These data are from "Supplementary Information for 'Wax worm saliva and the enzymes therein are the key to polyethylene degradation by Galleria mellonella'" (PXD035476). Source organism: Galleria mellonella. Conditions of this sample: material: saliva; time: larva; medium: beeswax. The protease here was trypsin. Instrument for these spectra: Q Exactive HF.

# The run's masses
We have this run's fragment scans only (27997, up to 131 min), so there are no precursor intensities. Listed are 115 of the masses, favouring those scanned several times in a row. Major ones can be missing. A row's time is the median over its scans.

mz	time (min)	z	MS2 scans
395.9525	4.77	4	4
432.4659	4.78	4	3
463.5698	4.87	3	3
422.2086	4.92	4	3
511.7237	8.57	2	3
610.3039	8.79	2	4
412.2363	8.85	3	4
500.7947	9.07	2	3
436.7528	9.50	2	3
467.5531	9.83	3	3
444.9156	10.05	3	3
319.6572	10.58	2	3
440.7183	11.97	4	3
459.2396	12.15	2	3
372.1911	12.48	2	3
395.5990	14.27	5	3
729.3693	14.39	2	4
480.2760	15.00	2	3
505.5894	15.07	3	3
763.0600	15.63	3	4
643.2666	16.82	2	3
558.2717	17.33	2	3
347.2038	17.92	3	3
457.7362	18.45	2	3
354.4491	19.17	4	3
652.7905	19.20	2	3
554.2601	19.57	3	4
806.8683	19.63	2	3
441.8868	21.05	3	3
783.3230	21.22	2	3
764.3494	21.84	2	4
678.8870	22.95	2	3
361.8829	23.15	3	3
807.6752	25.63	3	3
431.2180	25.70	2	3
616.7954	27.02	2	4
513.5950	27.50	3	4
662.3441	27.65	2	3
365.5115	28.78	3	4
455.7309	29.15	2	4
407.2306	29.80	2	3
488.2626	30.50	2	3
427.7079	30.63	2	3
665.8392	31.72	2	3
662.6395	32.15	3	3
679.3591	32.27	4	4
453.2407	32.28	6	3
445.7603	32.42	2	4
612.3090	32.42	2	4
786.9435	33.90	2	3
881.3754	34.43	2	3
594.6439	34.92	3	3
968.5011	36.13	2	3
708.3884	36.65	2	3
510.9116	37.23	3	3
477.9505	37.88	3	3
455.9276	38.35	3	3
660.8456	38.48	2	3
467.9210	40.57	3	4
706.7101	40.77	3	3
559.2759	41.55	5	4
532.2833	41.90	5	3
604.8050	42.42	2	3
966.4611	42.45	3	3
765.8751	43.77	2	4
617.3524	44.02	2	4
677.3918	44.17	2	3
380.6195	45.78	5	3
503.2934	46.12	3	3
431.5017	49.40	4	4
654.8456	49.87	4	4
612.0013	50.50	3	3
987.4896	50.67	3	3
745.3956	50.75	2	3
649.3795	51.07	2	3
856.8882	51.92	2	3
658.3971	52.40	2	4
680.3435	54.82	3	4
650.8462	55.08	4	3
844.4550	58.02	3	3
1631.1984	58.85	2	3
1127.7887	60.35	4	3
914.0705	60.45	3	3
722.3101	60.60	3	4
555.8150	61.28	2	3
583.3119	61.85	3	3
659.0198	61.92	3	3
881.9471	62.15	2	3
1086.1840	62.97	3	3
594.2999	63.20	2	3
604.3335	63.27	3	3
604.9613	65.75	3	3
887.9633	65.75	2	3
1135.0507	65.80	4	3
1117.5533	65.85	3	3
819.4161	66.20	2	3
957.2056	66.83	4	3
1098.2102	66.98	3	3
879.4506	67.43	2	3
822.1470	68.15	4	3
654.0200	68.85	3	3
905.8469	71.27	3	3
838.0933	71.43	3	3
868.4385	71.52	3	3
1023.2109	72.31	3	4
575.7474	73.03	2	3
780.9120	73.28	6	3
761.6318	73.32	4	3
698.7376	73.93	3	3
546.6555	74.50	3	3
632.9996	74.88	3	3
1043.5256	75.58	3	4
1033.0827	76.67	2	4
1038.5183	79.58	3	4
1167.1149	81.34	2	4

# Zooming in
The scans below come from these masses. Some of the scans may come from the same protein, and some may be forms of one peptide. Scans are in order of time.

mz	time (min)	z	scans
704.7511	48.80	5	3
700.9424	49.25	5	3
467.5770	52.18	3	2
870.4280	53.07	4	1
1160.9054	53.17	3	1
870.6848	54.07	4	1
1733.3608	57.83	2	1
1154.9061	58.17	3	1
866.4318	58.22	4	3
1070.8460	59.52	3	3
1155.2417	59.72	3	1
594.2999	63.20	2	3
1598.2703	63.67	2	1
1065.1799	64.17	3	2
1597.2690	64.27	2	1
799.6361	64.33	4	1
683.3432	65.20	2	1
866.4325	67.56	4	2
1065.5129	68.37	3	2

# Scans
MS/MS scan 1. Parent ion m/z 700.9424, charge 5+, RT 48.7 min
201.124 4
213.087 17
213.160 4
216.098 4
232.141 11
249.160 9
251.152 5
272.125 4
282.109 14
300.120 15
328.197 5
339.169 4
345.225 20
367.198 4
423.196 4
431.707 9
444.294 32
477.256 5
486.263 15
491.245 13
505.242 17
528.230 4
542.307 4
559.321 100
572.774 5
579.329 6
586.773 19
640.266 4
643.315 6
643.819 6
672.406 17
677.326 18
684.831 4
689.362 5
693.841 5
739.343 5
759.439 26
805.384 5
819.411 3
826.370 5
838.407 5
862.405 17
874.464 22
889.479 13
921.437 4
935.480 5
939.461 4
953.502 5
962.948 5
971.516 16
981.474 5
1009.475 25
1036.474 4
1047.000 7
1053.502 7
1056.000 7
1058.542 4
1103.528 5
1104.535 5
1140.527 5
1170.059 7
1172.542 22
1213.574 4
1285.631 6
Interpretation: IRDM[Oxidation]IDQGFYITNTGEHVSINSPDSIDVLGR and a sodium ion in place of a proton (+21.982 Da), position not fixed by the fragments (40%); none of these (60%)
Fragment annotation: SI internal 201.124; PD internal 213.087; VL internal 213.160; TN internal 216.098; y2 232.141; SPD-H2O internal 282.109; SPD internal 300.120; y3-NH3 328.197; y3 345.225; y4 444.294; y9-H2O^2 477.256; y9^2 486.263; PDSID internal 528.230; y5 559.321; y6 672.406; b11^2 684.831; b19^3 739.343; y7 759.439; b15-H2O^2 862.405; y8 874.464; y9-H2O 953.502; y9 971.516; y10 1058.542

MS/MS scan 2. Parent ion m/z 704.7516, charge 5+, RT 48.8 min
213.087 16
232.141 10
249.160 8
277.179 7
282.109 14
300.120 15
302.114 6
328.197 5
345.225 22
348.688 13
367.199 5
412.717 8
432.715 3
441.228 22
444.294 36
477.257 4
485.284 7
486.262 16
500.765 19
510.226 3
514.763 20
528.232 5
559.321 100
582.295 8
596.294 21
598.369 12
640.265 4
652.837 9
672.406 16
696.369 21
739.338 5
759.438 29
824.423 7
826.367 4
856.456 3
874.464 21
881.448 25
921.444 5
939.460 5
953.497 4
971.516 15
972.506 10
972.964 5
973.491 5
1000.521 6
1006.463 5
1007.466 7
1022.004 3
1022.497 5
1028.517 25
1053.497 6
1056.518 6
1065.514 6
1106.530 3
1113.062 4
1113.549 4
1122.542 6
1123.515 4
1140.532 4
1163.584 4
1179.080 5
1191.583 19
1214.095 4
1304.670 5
Interpretation: [Carbamidomethyl]-IRDMIDQGFYITNTGEHVSINSPDSIDVLGR (25%); none of these (75%)
Fragment annotation: y2 232.141; SPD-H2O internal 282.109; SPD internal 300.120; y3-NH3 328.197; y3 345.225; y4 444.294; y9-H2O^2 477.257; y9^2 486.262; PDSID internal 528.232; y5 559.321; y6 672.406; y7 759.438; y8-H2O 856.456; y8 874.464; y9 971.516; b18-H2O^2 1065.514

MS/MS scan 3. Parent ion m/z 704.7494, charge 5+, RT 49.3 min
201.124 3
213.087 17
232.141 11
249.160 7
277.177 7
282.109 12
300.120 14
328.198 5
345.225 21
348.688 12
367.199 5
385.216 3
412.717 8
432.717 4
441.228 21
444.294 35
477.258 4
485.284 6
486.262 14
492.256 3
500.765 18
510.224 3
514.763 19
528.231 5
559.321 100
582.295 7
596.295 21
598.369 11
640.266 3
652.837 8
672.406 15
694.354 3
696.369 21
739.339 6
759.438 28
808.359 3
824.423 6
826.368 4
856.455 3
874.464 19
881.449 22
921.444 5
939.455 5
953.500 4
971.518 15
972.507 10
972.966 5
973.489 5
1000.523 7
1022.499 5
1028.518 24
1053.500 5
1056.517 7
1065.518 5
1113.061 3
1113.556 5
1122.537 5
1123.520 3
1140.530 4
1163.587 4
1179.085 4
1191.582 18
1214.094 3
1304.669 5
Interpretation: no confident match

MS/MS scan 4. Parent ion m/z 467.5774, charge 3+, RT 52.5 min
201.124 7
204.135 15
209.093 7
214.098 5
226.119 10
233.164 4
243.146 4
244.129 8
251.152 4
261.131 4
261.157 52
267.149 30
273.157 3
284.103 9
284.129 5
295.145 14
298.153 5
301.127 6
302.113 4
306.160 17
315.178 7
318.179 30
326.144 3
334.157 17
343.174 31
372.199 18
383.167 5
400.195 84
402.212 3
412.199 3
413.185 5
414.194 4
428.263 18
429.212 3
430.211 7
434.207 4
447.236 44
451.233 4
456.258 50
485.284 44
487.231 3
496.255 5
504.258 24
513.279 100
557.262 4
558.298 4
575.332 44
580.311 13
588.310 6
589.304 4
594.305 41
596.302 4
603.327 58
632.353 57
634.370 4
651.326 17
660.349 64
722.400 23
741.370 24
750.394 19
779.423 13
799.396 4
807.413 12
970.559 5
Interpretation: [Carbamidomethyl]-RGELFFFWNK (55%); RGE[Carbamidomethyl]LFFFWNK (20%); none of these (25%)
The doubt is over which residue is modified.
Fragment annotation (top candidate): y2-H2O 243.146; y2-NH3 244.129; y2 261.157; FF-CO internal 267.149; FF internal 295.145; FW-CO internal 306.160; FW internal 334.157; a3 372.199; b3-NH3 383.167; b3 400.195; y3-NH3 430.211; y3 447.236; a4 485.284; b4-NH3 496.255; b4 513.279; y4 594.305; a5 632.353; b5 660.349; y5 741.370; a6 779.423; b6 807.413

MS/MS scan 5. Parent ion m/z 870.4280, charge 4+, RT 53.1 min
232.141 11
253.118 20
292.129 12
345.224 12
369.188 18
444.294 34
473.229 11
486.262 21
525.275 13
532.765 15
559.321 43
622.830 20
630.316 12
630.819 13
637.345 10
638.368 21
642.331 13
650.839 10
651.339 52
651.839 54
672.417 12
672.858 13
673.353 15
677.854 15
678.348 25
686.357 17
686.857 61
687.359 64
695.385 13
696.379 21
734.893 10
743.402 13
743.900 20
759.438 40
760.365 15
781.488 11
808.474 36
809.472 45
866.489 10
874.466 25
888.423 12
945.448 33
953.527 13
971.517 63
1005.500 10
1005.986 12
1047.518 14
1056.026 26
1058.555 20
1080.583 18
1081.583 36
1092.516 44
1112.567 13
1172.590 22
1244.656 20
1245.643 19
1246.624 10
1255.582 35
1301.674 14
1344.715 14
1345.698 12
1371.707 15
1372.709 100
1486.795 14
Interpretation: IRDM[Oxidation]IDQGFYITNTGEHVSINSPDSIDVLGR (99%)
Fragment annotation: y2 232.141; y3 345.224; y4 444.294; b8^2 473.229; y9^2 486.262; FYIT internal 525.275; y5 559.321; y13-H2O^2 677.854; y13-NH3^2 678.348; y13^2 686.857; y13^2+i 687.359; y7 759.438; b6 760.365; y8 874.466; b7 888.423; b8 945.448; y9 971.517; y19^2 1005.500; y20-NH3^2 1047.518; y20^2 1056.026; y10 1058.555; b9 1092.516; y21^2 1112.567; y11 1172.590; b10 1255.582; y13 1372.709

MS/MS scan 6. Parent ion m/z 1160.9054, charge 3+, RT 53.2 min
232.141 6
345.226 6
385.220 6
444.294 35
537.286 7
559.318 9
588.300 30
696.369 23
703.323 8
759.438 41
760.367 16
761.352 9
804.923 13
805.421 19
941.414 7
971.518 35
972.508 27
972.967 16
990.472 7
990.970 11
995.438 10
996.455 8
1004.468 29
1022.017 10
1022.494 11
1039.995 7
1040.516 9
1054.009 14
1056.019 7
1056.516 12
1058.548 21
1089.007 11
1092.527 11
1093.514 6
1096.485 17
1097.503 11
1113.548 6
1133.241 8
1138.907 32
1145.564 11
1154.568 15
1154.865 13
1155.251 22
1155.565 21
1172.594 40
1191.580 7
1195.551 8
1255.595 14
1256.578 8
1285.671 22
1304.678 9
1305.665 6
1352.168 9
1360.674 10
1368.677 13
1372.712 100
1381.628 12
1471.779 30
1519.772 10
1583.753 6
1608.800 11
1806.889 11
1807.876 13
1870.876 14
Interpretation: IRDM[Oxidation]IDQGFYITNTGEHVSINSPDSIDVLGR via the M+2 peak (99%)
Fragment annotation: y2 232.141; y3 345.226; b3 385.220; y4 444.294; y5 559.318; b6-CH4SO 696.369; y7 759.438; b6 760.367; y15^2 804.923; y15^2+i 805.421; y9 971.518; b17^2 1004.468; b18^2 1054.009; y20^2 1056.019; y20^2+i 1056.516; y10 1058.548; b19-NH3^2 1089.007; b9 1092.527; b19^2 1097.503; parent-CH4SO^3 1138.907; b20-NH3^2 1145.564; parent-NH3^3 1154.568; y11-NH3 1155.565; y11 1172.594; b10-CH4SO 1191.580; b10 1255.595; y12 1285.671; b11 1368.677; y13 1372.712; y14 1471.779; b13 1583.753; b16 1870.876

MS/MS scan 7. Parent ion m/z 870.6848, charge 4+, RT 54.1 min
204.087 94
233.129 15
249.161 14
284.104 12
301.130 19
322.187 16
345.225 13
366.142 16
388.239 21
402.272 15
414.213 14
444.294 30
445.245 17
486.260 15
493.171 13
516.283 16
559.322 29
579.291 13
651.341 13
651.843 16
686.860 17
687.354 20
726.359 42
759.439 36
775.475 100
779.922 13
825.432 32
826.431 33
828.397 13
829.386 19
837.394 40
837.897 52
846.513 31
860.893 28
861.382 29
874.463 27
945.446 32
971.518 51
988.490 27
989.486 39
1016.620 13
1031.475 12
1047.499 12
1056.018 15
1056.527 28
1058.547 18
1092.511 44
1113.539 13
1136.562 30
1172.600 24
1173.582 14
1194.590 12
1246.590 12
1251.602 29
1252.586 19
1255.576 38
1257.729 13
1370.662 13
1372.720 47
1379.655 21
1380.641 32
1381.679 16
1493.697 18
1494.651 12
Interpretation: IRDM[Oxidation]IDQGFYITNTGEHVSINSPDSIDVLGR via the M+1 peak (75%); IRDM[Oxidation]IDQGFYITN[Deamidated]TGEHVSINSPDSIDVLGR (10%)
The extra dalton could be deamidation or an isotope peak.
Fragment annotation (top candidate): y3 345.225; y4 444.294; y9^2 486.260; y5 559.322; y13^2 686.860; b12-H2O^2 726.359; y7 759.439; y8 874.463; b8 945.446; y9 971.518; y20-NH3^2 1047.499; y20^2 1056.018; y20^2+i 1056.527; y10 1058.547; b9 1092.511; y11 1172.600; b10 1255.576; y13 1372.720

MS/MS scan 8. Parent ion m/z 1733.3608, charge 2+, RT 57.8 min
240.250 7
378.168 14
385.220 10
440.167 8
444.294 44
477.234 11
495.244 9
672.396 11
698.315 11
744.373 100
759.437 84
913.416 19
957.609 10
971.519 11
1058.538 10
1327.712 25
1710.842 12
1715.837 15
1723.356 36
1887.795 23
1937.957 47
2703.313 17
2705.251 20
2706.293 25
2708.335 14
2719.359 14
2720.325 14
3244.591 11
Interpretation: IRDMIDQGFYITNTGEHVSINSPDSIDVLGR via the M+3 peak (35%); IRDMIDQGFYITNTGEHVSIN[Deamidated]SPDSIDVLGR via the M+2 peak (10%); IRDMIDQGFYITN[Deamidated]TGEHVSINSPDSIDVLGR via the M+2 peak (5%); none of these (50%)
The extra dalton could be deamidation or an isotope peak.
Fragment annotation (top candidate): b3 385.220; y4 444.294; b6 744.373; y7 759.437; y9 971.519; parent-NH3^2 1723.356; y25 2719.359

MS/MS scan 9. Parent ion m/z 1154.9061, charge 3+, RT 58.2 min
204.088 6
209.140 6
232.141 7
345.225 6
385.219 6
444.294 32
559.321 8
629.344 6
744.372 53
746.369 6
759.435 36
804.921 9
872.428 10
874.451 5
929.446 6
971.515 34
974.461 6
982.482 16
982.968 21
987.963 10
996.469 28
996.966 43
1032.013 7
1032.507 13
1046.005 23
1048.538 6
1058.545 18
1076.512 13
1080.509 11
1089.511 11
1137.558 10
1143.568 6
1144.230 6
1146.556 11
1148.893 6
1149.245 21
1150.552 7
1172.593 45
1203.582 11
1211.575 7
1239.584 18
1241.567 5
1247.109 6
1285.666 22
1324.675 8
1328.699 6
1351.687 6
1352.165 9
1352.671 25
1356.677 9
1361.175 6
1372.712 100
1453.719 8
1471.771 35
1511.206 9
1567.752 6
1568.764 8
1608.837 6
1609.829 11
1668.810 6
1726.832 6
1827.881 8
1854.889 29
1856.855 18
Relative to scan 5, the neutral mass is about 15.99 Da lighter. Recurring here: that scan's y4, y5, y7, y8, y9, y10, y11 and y13. Moved by the same mass: scan 5's b6 to 744.372, b7 to 872.428, b8 to 929.446, b9 to 1076.512, b10 to 1239.584.
Interpretation: IRDMIDQGFYITNTGEHVSINSPDSIDVLGR (99%)
Fragment annotation: y2 232.141; y3 345.225; b3 385.219; y4 444.294; y5 559.321; b5 629.344; b6 744.372; y7 759.435; y15^2 804.921; b7 872.428; y8 874.451; b8 929.446; y9 971.515; b17-NH3^2 987.963; b17^2 996.469; b17^2+i 996.966; b18^2 1046.005; y10 1058.545; b9 1076.512; b19-H2O^2 1080.509; b19^2 1089.511; b20-NH3^2 1137.558; parent-H2O^3 1148.893; parent-NH3^3 1149.245; y11 1172.593; b10 1239.584; y12 1285.666; a11 1324.675; b11 1352.671; y13 1372.712; b12 1453.719; y14 1471.771; b13 1567.752; b13+i 1568.764; y15 1608.837; y15+i 1609.829; b14 1668.810; b16 1854.889

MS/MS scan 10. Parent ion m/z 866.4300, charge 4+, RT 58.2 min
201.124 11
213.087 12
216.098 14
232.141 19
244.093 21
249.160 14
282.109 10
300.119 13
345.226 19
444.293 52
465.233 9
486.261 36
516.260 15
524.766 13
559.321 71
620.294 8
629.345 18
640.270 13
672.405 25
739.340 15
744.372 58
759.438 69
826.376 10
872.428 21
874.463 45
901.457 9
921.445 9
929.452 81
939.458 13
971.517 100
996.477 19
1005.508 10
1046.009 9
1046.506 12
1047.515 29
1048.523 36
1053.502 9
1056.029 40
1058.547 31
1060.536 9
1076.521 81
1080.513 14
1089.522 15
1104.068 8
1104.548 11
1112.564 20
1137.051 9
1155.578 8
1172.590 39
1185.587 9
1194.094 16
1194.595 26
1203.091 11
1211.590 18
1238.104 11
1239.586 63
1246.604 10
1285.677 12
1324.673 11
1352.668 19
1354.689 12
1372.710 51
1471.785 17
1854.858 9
Same neutral mass as scan 9, at another charge and at about the same time. The peaks in common include that scan's y7, y8, y9, y10, y11, y12, y13 and y14.
Interpretation: IRDMIDQGFYITNTGEHVSINSPDSIDVLGR (99%)
Fragment annotation: SI internal 201.124; PD internal 213.087; TN internal 216.098; y2 232.141; DQ internal 244.093; SPD-H2O internal 282.109; SPD internal 300.119; y3 345.226; y4 444.293; b8^2 465.233; y9^2 486.261; b4 516.260; y5 559.321; b10^2 620.294; b5 629.345; y6 672.405; b6 744.372; y7 759.438; b7 872.428; y8 874.463; a8 901.457; b8 929.452; y9 971.517; b17^2 996.477; y19^2 1005.508; b18^2 1046.009; b18^2+i 1046.506; y20-NH3^2 1047.515; a9 1048.523; y20^2 1056.029; y10 1058.547; b9 1076.521; b19-H2O^2 1080.513; b19^2 1089.522; y21^2 1112.564; b20-H2O^2 1137.051; y11-NH3 1155.578; y11 1172.590; y22-NH3^2 1185.587; y22^2 1194.094; y22^2+i 1194.595; b21^2 1203.091; a10 1211.590; b10 1239.586; b22^2 1246.604; y12 1285.677; a11 1324.673; b11 1352.668; y13-H2O 1354.689; y13 1372.710; y14 1471.785; b16 1854.858

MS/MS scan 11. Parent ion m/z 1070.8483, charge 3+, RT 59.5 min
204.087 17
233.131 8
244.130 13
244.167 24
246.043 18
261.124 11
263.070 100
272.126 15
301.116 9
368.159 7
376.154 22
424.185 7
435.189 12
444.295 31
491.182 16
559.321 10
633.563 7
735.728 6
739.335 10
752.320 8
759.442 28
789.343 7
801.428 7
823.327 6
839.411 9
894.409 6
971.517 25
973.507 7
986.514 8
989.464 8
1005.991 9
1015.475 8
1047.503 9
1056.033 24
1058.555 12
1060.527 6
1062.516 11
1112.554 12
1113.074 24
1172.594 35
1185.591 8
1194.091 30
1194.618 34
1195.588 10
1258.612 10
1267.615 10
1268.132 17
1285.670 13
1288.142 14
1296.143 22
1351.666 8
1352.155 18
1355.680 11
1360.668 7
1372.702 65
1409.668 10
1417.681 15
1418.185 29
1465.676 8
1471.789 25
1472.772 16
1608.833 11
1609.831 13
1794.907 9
Interpretation: DM[Oxidation]IDQGFYITNTGEHVSINSPDSIDVLGR via the M+1 peak (99%)
Fragment annotation: b2 263.070; DQG internal 301.116; GFY internal 368.159; b3 376.154; y4 444.295; b4 491.182; y5 559.321; y7 759.442; b7 823.327; y9 971.517; y20-NH3^2 1047.503; y20^2 1056.033; y10 1058.555; y21^2 1112.554; y11 1172.594; y22-NH3^2 1185.591; y22^2 1194.091; y23-H2O^2 1258.612; y23^2 1267.615; y12 1285.670; y24^2 1296.143; y25-NH3^2 1351.666; y13-NH3 1355.680; y13 1372.702; y26^2 1417.681; y26^2+i 1418.185; y14 1471.789; y15 1608.833; y15+i 1609.831; y17 1794.907

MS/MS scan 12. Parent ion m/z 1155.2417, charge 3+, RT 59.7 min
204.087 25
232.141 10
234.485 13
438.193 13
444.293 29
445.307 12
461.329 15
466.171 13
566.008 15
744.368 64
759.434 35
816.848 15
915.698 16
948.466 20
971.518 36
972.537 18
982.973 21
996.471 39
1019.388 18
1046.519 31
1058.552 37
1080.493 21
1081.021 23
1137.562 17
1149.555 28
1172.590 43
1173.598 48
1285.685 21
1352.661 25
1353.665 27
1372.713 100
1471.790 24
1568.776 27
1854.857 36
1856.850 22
Interpretation: IRDMIDQGFYITNTGEHVSINSPDSIDVLGR via the M+1 peak (90%)
Fragment annotation: y2 232.141; y4 444.293; b6 744.368; y7 759.434; y18^2 948.466; y9 971.518; b17^2 996.471; y10 1058.552; b19-H2O^2 1080.493; b19-NH3^2 1081.021; b20-NH3^2 1137.562; y11 1172.590; y11+i 1173.598; y12 1285.685; b11 1352.661; b11+i 1353.665; y13 1372.713; y14 1471.790; b16 1854.857

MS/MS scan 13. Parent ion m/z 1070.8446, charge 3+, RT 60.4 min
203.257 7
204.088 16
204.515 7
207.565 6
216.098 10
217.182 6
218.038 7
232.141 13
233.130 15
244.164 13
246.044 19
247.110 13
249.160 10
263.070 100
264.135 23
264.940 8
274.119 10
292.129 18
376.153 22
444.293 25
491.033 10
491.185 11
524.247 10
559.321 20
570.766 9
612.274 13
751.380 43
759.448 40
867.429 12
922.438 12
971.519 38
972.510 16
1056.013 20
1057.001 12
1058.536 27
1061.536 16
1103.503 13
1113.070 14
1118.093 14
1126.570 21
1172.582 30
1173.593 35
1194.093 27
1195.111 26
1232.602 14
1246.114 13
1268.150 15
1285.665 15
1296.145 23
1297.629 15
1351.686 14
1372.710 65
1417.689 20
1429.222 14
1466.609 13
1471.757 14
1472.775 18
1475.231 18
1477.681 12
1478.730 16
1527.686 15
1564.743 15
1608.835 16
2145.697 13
Interpretation: DM[Oxidation]IDQGFYITNTGEHVSINSPDSIDVLGR via the M+1 peak (99%)
Fragment annotation: TN internal 216.098; y2 232.141; b2 263.070; b3 376.153; y4 444.293; b4 491.185; y5 559.321; y7 759.448; y9 971.519; y20^2 1056.013; y10 1058.536; y11 1172.582; y11+i 1173.593; y22^2 1194.093; y12 1285.665; y24^2 1296.145; y13 1372.710; y26^2 1417.689; y14 1471.757; y15 1608.835

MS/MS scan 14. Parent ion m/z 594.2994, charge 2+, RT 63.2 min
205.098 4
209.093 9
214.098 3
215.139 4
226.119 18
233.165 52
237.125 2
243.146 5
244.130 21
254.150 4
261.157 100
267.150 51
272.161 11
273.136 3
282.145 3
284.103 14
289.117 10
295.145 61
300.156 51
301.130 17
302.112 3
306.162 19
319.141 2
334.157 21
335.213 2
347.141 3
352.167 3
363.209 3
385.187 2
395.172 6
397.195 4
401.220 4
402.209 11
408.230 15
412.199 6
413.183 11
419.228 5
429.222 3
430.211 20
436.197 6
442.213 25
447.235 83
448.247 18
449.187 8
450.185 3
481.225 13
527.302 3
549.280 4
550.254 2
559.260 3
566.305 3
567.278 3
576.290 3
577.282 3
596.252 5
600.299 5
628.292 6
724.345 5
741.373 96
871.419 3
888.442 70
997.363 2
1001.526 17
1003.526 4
Interpretation: GELFFFWNK (99%)
Fragment annotation: y2-H2O 243.146; y2-NH3 244.130; y2 261.157; FF-CO internal 267.150; a3 272.161; WN-CO internal 273.136; b3-H2O 282.145; FF internal 295.145; b3 300.156; WN internal 301.130; FW-CO internal 306.162; FW internal 334.157; LFF internal 408.230; y3-NH3 430.211; FFF internal 442.213; y3 447.235; FFW internal 481.225; y4-H2O 576.290; y4-NH3 577.282; FFFW internal 628.292; y5-NH3 724.345; y6-NH3 871.419; y6 888.442; y7 1001.526

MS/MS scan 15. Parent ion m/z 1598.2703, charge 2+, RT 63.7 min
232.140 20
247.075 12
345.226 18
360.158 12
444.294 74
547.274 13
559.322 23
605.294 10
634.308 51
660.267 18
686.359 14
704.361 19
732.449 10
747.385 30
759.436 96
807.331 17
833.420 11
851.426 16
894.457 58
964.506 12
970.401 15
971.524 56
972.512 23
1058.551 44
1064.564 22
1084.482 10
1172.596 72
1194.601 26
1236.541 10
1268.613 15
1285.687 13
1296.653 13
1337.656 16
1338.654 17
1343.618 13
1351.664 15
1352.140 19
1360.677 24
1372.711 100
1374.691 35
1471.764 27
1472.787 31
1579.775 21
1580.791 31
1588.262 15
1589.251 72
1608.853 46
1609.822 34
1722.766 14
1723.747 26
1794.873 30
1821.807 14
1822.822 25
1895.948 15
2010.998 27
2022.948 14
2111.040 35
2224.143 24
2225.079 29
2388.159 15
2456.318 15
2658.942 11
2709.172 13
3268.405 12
Interpretation: DMIDQGFYITNTGEHVSINSPDSIDVLGR via the M+2 peak (75%); DMIDQGFYITN[Deamidated]TGEHVSINSPDSIDVLGR via the M+1 peak (20%)
The extra dalton could be deamidation or an isotope peak.
Fragment annotation (top candidate): y2 232.140; b2 247.075; y3 345.226; b3 360.158; y4 444.294; y5 559.322; b6 660.267; y7 759.436; b7 807.331; b8 970.401; y9 971.524; y10 1058.551; y11 1172.596; y12 1285.687; y25-NH3^2 1351.664; y13 1372.711; y14 1471.764; parent-H2O^2 1588.262; y15 1608.853; b15 1722.766; b16 1821.807; b16+i 1822.822; y18 1895.948; y20 2111.040; y21 2224.143

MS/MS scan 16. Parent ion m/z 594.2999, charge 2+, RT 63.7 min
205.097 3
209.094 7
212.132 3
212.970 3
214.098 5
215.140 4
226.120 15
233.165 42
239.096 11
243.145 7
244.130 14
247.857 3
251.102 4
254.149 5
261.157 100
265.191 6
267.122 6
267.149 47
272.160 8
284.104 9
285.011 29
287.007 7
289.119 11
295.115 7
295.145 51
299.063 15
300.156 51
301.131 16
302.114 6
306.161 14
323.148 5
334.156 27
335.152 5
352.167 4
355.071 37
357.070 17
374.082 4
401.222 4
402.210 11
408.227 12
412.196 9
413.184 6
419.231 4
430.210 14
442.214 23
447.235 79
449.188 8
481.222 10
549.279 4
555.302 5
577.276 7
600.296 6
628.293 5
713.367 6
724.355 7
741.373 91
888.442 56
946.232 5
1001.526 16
The same precursor as scan 14. Recurring here: that scan's b3, y2, y3, y6 and y7.
Interpretation: GELFFFWNK (99%)
Fragment annotation: y2-H2O 243.145; y2-NH3 244.130; y2 261.157; FF-CO internal 267.149; a3 272.160; FF internal 295.145; b3 300.156; WN internal 301.131; FW-CO internal 306.161; FW internal 334.156; LFF internal 408.227; y3-NH3 430.210; FFF internal 442.214; y3 447.235; FFW internal 481.222; y4-NH3 577.276; FFFW internal 628.293; y6 888.442; y7 1001.526

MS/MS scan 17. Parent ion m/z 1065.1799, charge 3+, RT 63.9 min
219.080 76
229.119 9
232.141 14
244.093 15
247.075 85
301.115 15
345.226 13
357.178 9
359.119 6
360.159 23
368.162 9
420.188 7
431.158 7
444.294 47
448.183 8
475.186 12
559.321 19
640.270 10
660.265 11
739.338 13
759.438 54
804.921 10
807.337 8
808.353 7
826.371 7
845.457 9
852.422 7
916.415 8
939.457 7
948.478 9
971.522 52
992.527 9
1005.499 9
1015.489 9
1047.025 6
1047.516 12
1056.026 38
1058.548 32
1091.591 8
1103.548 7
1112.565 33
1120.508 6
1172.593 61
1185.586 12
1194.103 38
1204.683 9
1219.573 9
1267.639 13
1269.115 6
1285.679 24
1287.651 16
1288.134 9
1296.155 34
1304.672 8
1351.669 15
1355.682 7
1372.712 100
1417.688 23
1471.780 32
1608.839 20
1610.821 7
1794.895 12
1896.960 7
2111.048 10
Compared with scan 10, this peptide measures about 269.17 Da lighter. Shared peaks include that scan's y11, y12, y13, y14, y19^2, y20^2, y21^2 and y22^2. Shifted by that mass: scan 10's b8 to 660.265 (b6 here), b9 to 807.337 (b7 here).
Interpretation: DMIDQGFYITNTGEHVSINSPDSIDVLGR (99%)
Fragment annotation: a2 219.080; ID internal 229.119; y2 232.141; DQ internal 244.093; b2 247.075; DQG internal 301.115; y3 345.226; IDQ internal 357.178; b3 360.159; GFY internal 368.162; y4 444.294; DQGF internal 448.183; b4 475.186; y5 559.321; b6 660.265; y7 759.438; y15^2 804.921; b7 807.337; y18^2 948.478; y9 971.522; y19^2 1005.499; y20-H2O^2 1047.025; y20-NH3^2 1047.516; y20^2 1056.026; y10 1058.548; y21^2 1112.565; y11 1172.593; y22-NH3^2 1185.586; y22^2 1194.103; y23^2 1267.639; y12 1285.679; y24^2 1296.155; y25-NH3^2 1351.669; y13-NH3 1355.682; y13 1372.712; y26^2 1417.688; y14 1471.780; y15 1608.839; y17 1794.895; y20 2111.048

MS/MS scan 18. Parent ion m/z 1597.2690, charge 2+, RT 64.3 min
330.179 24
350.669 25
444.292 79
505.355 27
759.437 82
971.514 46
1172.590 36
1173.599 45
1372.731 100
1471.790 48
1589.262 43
The same neutral mass as scan 17, in a different charge state and at about the same time. Shared peaks include scan 17's y4, y7, y9, y11, y13 and y14.
Interpretation: DMIDQGFYITNTGEHVSINSPDSIDVLGR (60%); none of these (40%)
Fragment annotation: y4 444.292; y7 759.437; y9 971.514; y11 1172.590; y11+i 1173.599; y13 1372.731; y14 1471.790

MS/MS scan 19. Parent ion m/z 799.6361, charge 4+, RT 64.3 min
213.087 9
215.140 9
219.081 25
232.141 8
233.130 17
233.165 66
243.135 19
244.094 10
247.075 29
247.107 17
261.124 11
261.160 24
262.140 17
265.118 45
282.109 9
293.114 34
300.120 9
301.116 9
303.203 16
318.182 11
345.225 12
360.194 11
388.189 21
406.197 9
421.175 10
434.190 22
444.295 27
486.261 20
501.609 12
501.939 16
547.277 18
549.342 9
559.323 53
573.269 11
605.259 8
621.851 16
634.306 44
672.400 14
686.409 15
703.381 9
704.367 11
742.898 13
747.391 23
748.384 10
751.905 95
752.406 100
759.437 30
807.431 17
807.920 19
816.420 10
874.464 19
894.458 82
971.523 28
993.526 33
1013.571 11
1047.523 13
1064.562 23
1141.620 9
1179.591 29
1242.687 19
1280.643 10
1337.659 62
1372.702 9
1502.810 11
Interpretation: DMIDQGFYITNTGEHVSINSPDSIDVLGR via the M+2 peak (80%); DMIDQGFYITN[Deamidated]TGEHVSINSPDSIDVLGR via the M+1 peak (5%); none of these (15%)
The extra dalton could be deamidation or an isotope peak.
Fragment annotation (top candidate): a2 219.081; y2 232.141; b2 247.075; SPD-H2O internal 282.109; SPD internal 300.120; DQG internal 301.116; y3 345.225; y4 444.295; y9^2 486.261; y5 559.323; y6 672.400; y7 759.437; y8 874.464; y9 971.523; y20-NH3^2 1047.523; y13 1372.702

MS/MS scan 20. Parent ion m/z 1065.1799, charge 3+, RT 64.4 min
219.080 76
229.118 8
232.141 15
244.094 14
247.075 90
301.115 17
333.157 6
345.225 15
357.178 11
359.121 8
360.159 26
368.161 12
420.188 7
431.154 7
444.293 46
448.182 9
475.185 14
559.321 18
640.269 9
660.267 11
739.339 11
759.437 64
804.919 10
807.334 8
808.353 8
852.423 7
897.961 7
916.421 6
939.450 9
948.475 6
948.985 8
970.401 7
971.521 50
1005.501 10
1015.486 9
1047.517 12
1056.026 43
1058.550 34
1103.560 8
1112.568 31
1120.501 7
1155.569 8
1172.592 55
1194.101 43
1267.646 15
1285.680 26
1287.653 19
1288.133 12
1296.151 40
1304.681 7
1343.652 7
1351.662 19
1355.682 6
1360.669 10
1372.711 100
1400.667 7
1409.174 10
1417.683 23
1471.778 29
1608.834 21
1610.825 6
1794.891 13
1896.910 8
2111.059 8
Same precursor as scan 17. Shared peaks include that scan's y19^2, y20, y20^2, y21^2, y22^2, y23^2, y24^2 and y26^2.
Interpretation: DMIDQGFYITNTGEHVSINSPDSIDVLGR (99%)
Fragment annotation: a2 219.080; ID internal 229.118; y2 232.141; DQ internal 244.094; b2 247.075; DQG internal 301.115; QGF internal 333.157; y3 345.225; IDQ internal 357.178; b3 360.159; GFY internal 368.161; y4 444.293; DQGF internal 448.182; b4 475.185; y5 559.321; b6 660.267; y7 759.437; y15^2 804.919; b7 807.334; y17^2 897.961; y18^2 948.475; y18^2+i 948.985; b8 970.401; y9 971.521; y19^2 1005.501; y20-NH3^2 1047.517; y20^2 1056.026; y10 1058.550; y21-H2O^2 1103.560; y21^2 1112.568; y11-NH3 1155.569; y11 1172.592; y22^2 1194.101; y23^2 1267.646; y12 1285.680; y24^2 1296.151; y25-NH3^2 1351.662; y13-NH3 1355.682; y13 1372.711; y26-NH3^2 1409.174; y26^2 1417.683; y14 1471.778; y15 1608.834; y17 1794.891; y20 2111.059

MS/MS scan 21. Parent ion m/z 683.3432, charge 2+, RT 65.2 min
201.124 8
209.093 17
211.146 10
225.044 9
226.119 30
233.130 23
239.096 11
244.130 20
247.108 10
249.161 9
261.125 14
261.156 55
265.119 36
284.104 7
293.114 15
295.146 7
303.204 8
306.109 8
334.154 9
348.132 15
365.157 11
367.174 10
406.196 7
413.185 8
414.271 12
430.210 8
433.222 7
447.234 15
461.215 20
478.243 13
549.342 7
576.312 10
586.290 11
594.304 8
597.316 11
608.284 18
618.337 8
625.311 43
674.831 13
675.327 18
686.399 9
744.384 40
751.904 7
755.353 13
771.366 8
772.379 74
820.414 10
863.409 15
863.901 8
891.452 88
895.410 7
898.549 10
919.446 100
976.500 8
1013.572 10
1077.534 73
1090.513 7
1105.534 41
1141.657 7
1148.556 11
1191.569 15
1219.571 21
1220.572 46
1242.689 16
Against scan 16, the neutral mass is about 178.09 Da heavier. Shared peaks include that scan's y2 and y3. Moved by the same mass: scan 16's b3 to 478.243 (b4 here).
Interpretation: RGELFFFWNK and a sodium ion in place of a proton (+21.982 Da), position not fixed by the fragments (90%)
Fragment annotation: y2-NH3 244.130; E[Cation:Na]L-H2O internal 247.108; y2 261.156; E[Cation:Na]L internal 265.119; FF internal 295.146; FW internal 334.154; b3-NH3 348.132; b3 365.157; y3-NH3 430.210; y3 447.234; b4-NH3 461.215; b4 478.243; y4 594.304; a5 597.316; b5-NH3 608.284; b5 625.311; parent-NH3^2 674.831; parent-NH3^2+i 675.327; a6 744.384; b6-NH3 755.353; b6 772.379; a7 891.452; b7 919.446; a8 1077.534; b8 1105.534; y9-H2O 1191.569; b9 1219.571

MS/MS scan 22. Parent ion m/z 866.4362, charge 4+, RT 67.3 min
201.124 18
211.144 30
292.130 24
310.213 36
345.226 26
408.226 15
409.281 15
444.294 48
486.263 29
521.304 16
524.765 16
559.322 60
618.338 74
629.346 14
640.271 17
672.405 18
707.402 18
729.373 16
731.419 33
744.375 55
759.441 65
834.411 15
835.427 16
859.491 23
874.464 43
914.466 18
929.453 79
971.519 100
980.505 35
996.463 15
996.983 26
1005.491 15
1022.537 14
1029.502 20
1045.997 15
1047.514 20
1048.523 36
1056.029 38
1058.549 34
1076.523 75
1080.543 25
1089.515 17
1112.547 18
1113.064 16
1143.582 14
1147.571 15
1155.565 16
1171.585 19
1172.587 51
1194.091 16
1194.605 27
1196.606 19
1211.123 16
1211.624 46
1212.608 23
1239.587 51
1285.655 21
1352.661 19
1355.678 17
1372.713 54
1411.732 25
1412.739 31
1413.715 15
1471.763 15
Same neutral mass as scan 9, in a different charge state, but 9 min later. Recurring here: scan 9's y7, y8, y9, y10, y11, y12, y13 and y14.
Interpretation: IRDMIDQGFYITNTGEHVSINSPDSIDVLGR (99%)
Fragment annotation: SI internal 201.124; y3 345.226; y4 444.294; y9^2 486.263; y5 559.322; b5 629.346; y6 672.405; b6 744.375; y7 759.441; y8 874.464; b8 929.453; y9 971.519; b17^2 996.463; y19-NH3^2 996.983; y19^2 1005.491; b18^2 1045.997; y20-NH3^2 1047.514; a9 1048.523; y20^2 1056.029; y10 1058.549; b9 1076.523; b19^2 1089.515; y21^2 1112.547; y11-NH3 1155.565; y11 1172.587; y22^2 1194.091; b10 1239.587; y12 1285.655; b11 1352.661; y13-NH3 1355.678; y13 1372.713; y14 1471.763

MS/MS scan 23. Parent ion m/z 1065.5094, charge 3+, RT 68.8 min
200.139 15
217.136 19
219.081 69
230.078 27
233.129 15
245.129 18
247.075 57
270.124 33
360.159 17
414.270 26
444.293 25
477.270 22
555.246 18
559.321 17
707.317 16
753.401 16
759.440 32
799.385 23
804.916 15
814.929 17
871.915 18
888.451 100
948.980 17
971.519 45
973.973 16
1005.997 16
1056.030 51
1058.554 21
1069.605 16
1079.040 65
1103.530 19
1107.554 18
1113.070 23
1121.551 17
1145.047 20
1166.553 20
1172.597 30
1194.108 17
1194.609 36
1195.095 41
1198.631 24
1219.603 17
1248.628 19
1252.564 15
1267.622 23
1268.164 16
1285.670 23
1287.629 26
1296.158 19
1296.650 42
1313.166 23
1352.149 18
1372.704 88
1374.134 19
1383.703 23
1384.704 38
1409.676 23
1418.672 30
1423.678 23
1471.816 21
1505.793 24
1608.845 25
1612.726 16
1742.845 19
Interpretation: DMIDQGFYITNTGEHVSINSPDSIDVLGR via the M+1 peak (35%); DMIDQGFYITN[Deamidated]TGEHVSINSPDSIDVLGR (30%); DMIDQ[Deamidated]GFYITNTGEHVSINSPDSIDVLGR (5%); none of these (30%)
Fragment annotation (top candidate): a2 219.081; b2 247.075; b3 360.159; y4 444.293; y5 559.321; y7 759.440; y15^2 804.916; y9 971.519; y20^2 1056.030; y10 1058.554; y11 1172.597; y22^2 1194.108; y22^2+i 1194.609; b23-H2O^2 1252.564; y23^2 1267.622; y12 1285.670; y24-NH3^2 1287.629; y24^2 1296.158; y24^2+i 1296.650; y13 1372.704; y15 1608.845

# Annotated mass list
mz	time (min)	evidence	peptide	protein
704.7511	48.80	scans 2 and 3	[Carbamidomethyl]-IRDMIDQGFYITNTGEHVSINSPDSIDVLGR (only a guess)	Acidic juvenile hormone-suppressible protein 1 (A0ABM3N002), if the peptide is right
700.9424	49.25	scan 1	IRDM[Oxidation]IDQGFYITNTGEHVSINSPDSIDVLGR with a sodium ion in place of a proton (+21.982 Da) (unlocalised) (only a guess)	Acidic juvenile hormone-suppressible protein 1 (A0ABM3N002), if the peptide is right
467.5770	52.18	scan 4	[Carbamidomethyl]-RGELFFFWNK (uncertain)	Acidic juvenile hormone-suppressible protein 1 (A0ABM3N002), if the peptide is right
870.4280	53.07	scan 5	IRDM[Oxidation]IDQGFYITNTGEHVSINSPDSIDVLGR	Acidic juvenile hormone-suppressible protein 1 (A0ABM3N002)
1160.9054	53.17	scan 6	IRDM[Oxidation]IDQGFYITNTGEHVSINSPDSIDVLGR via the M+2 peak	Acidic juvenile hormone-suppressible protein 1 (A0ABM3N002)
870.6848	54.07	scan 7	IRDM[Oxidation]IDQGFYITNTGEHVSINSPDSIDVLGR via the M+1 peak (uncertain)	Acidic juvenile hormone-suppressible protein 1 (A0ABM3N002)
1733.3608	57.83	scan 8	IRDMIDQGFYITNTGEHVSINSPDSIDVLGR via the M+3 peak (only a guess)	Acidic juvenile hormone-suppressible protein 1 (A0ABM3N002), if the peptide is right
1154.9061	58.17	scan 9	IRDMIDQGFYITNTGEHVSINSPDSIDVLGR	Acidic juvenile hormone-suppressible protein 1 (A0ABM3N002)
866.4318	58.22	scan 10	IRDMIDQGFYITNTGEHVSINSPDSIDVLGR	Acidic juvenile hormone-suppressible protein 1 (A0ABM3N002)
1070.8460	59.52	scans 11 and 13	DM[Oxidation]IDQGFYITNTGEHVSINSPDSIDVLGR via the M+1 peak	Acidic juvenile hormone-suppressible protein 1 (A0ABM3N002)
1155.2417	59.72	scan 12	IRDMIDQGFYITNTGEHVSINSPDSIDVLGR via the M+1 peak	Acidic juvenile hormone-suppressible protein 1 (A0ABM3N002)
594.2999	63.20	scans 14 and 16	GELFFFWNK	Acidic juvenile hormone-suppressible protein 1 (A0ABM3N002)
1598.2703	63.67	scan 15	DMIDQGFYITNTGEHVSINSPDSIDVLGR via the M+2 peak (uncertain)	Acidic juvenile hormone-suppressible protein 1 (A0ABM3N002)
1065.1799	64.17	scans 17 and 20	DMIDQGFYITNTGEHVSINSPDSIDVLGR	Acidic juvenile hormone-suppressible protein 1 (A0ABM3N002)
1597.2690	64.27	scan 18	DMIDQGFYITNTGEHVSINSPDSIDVLGR (uncertain)	Acidic juvenile hormone-suppressible protein 1 (A0ABM3N002), if the peptide is right
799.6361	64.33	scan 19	DMIDQGFYITNTGEHVSINSPDSIDVLGR via the M+2 peak (uncertain)	Acidic juvenile hormone-suppressible protein 1 (A0ABM3N002)
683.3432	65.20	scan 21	RGELFFFWNK + a sodium ion in place of a proton (+21.982 Da) (site open)	Acidic juvenile hormone-suppressible protein 1 (A0ABM3N002)
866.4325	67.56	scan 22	IRDMIDQGFYITNTGEHVSINSPDSIDVLGR	Acidic juvenile hormone-suppressible protein 1 (A0ABM3N002)
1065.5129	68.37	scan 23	DMIDQGFYITNTGEHVSINSPDSIDVLGR via the M+1 peak (only a guess)	Acidic juvenile hormone-suppressible protein 1 (A0ABM3N002), if the peptide is right

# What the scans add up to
- Scans 5, 6, 7, 9, 10, 11, 12, 13, 14, 15, 16, 17, 19, 20, 21 and 22: 4 peptides of Acidic juvenile hormone-suppressible protein 1 (LOC113516266, A0ABM3N002). These scans cover residues 257-266 and 337-367 of its 706 residues. Scans 1, 2, 4, 8, 18 and 23 may belong here too.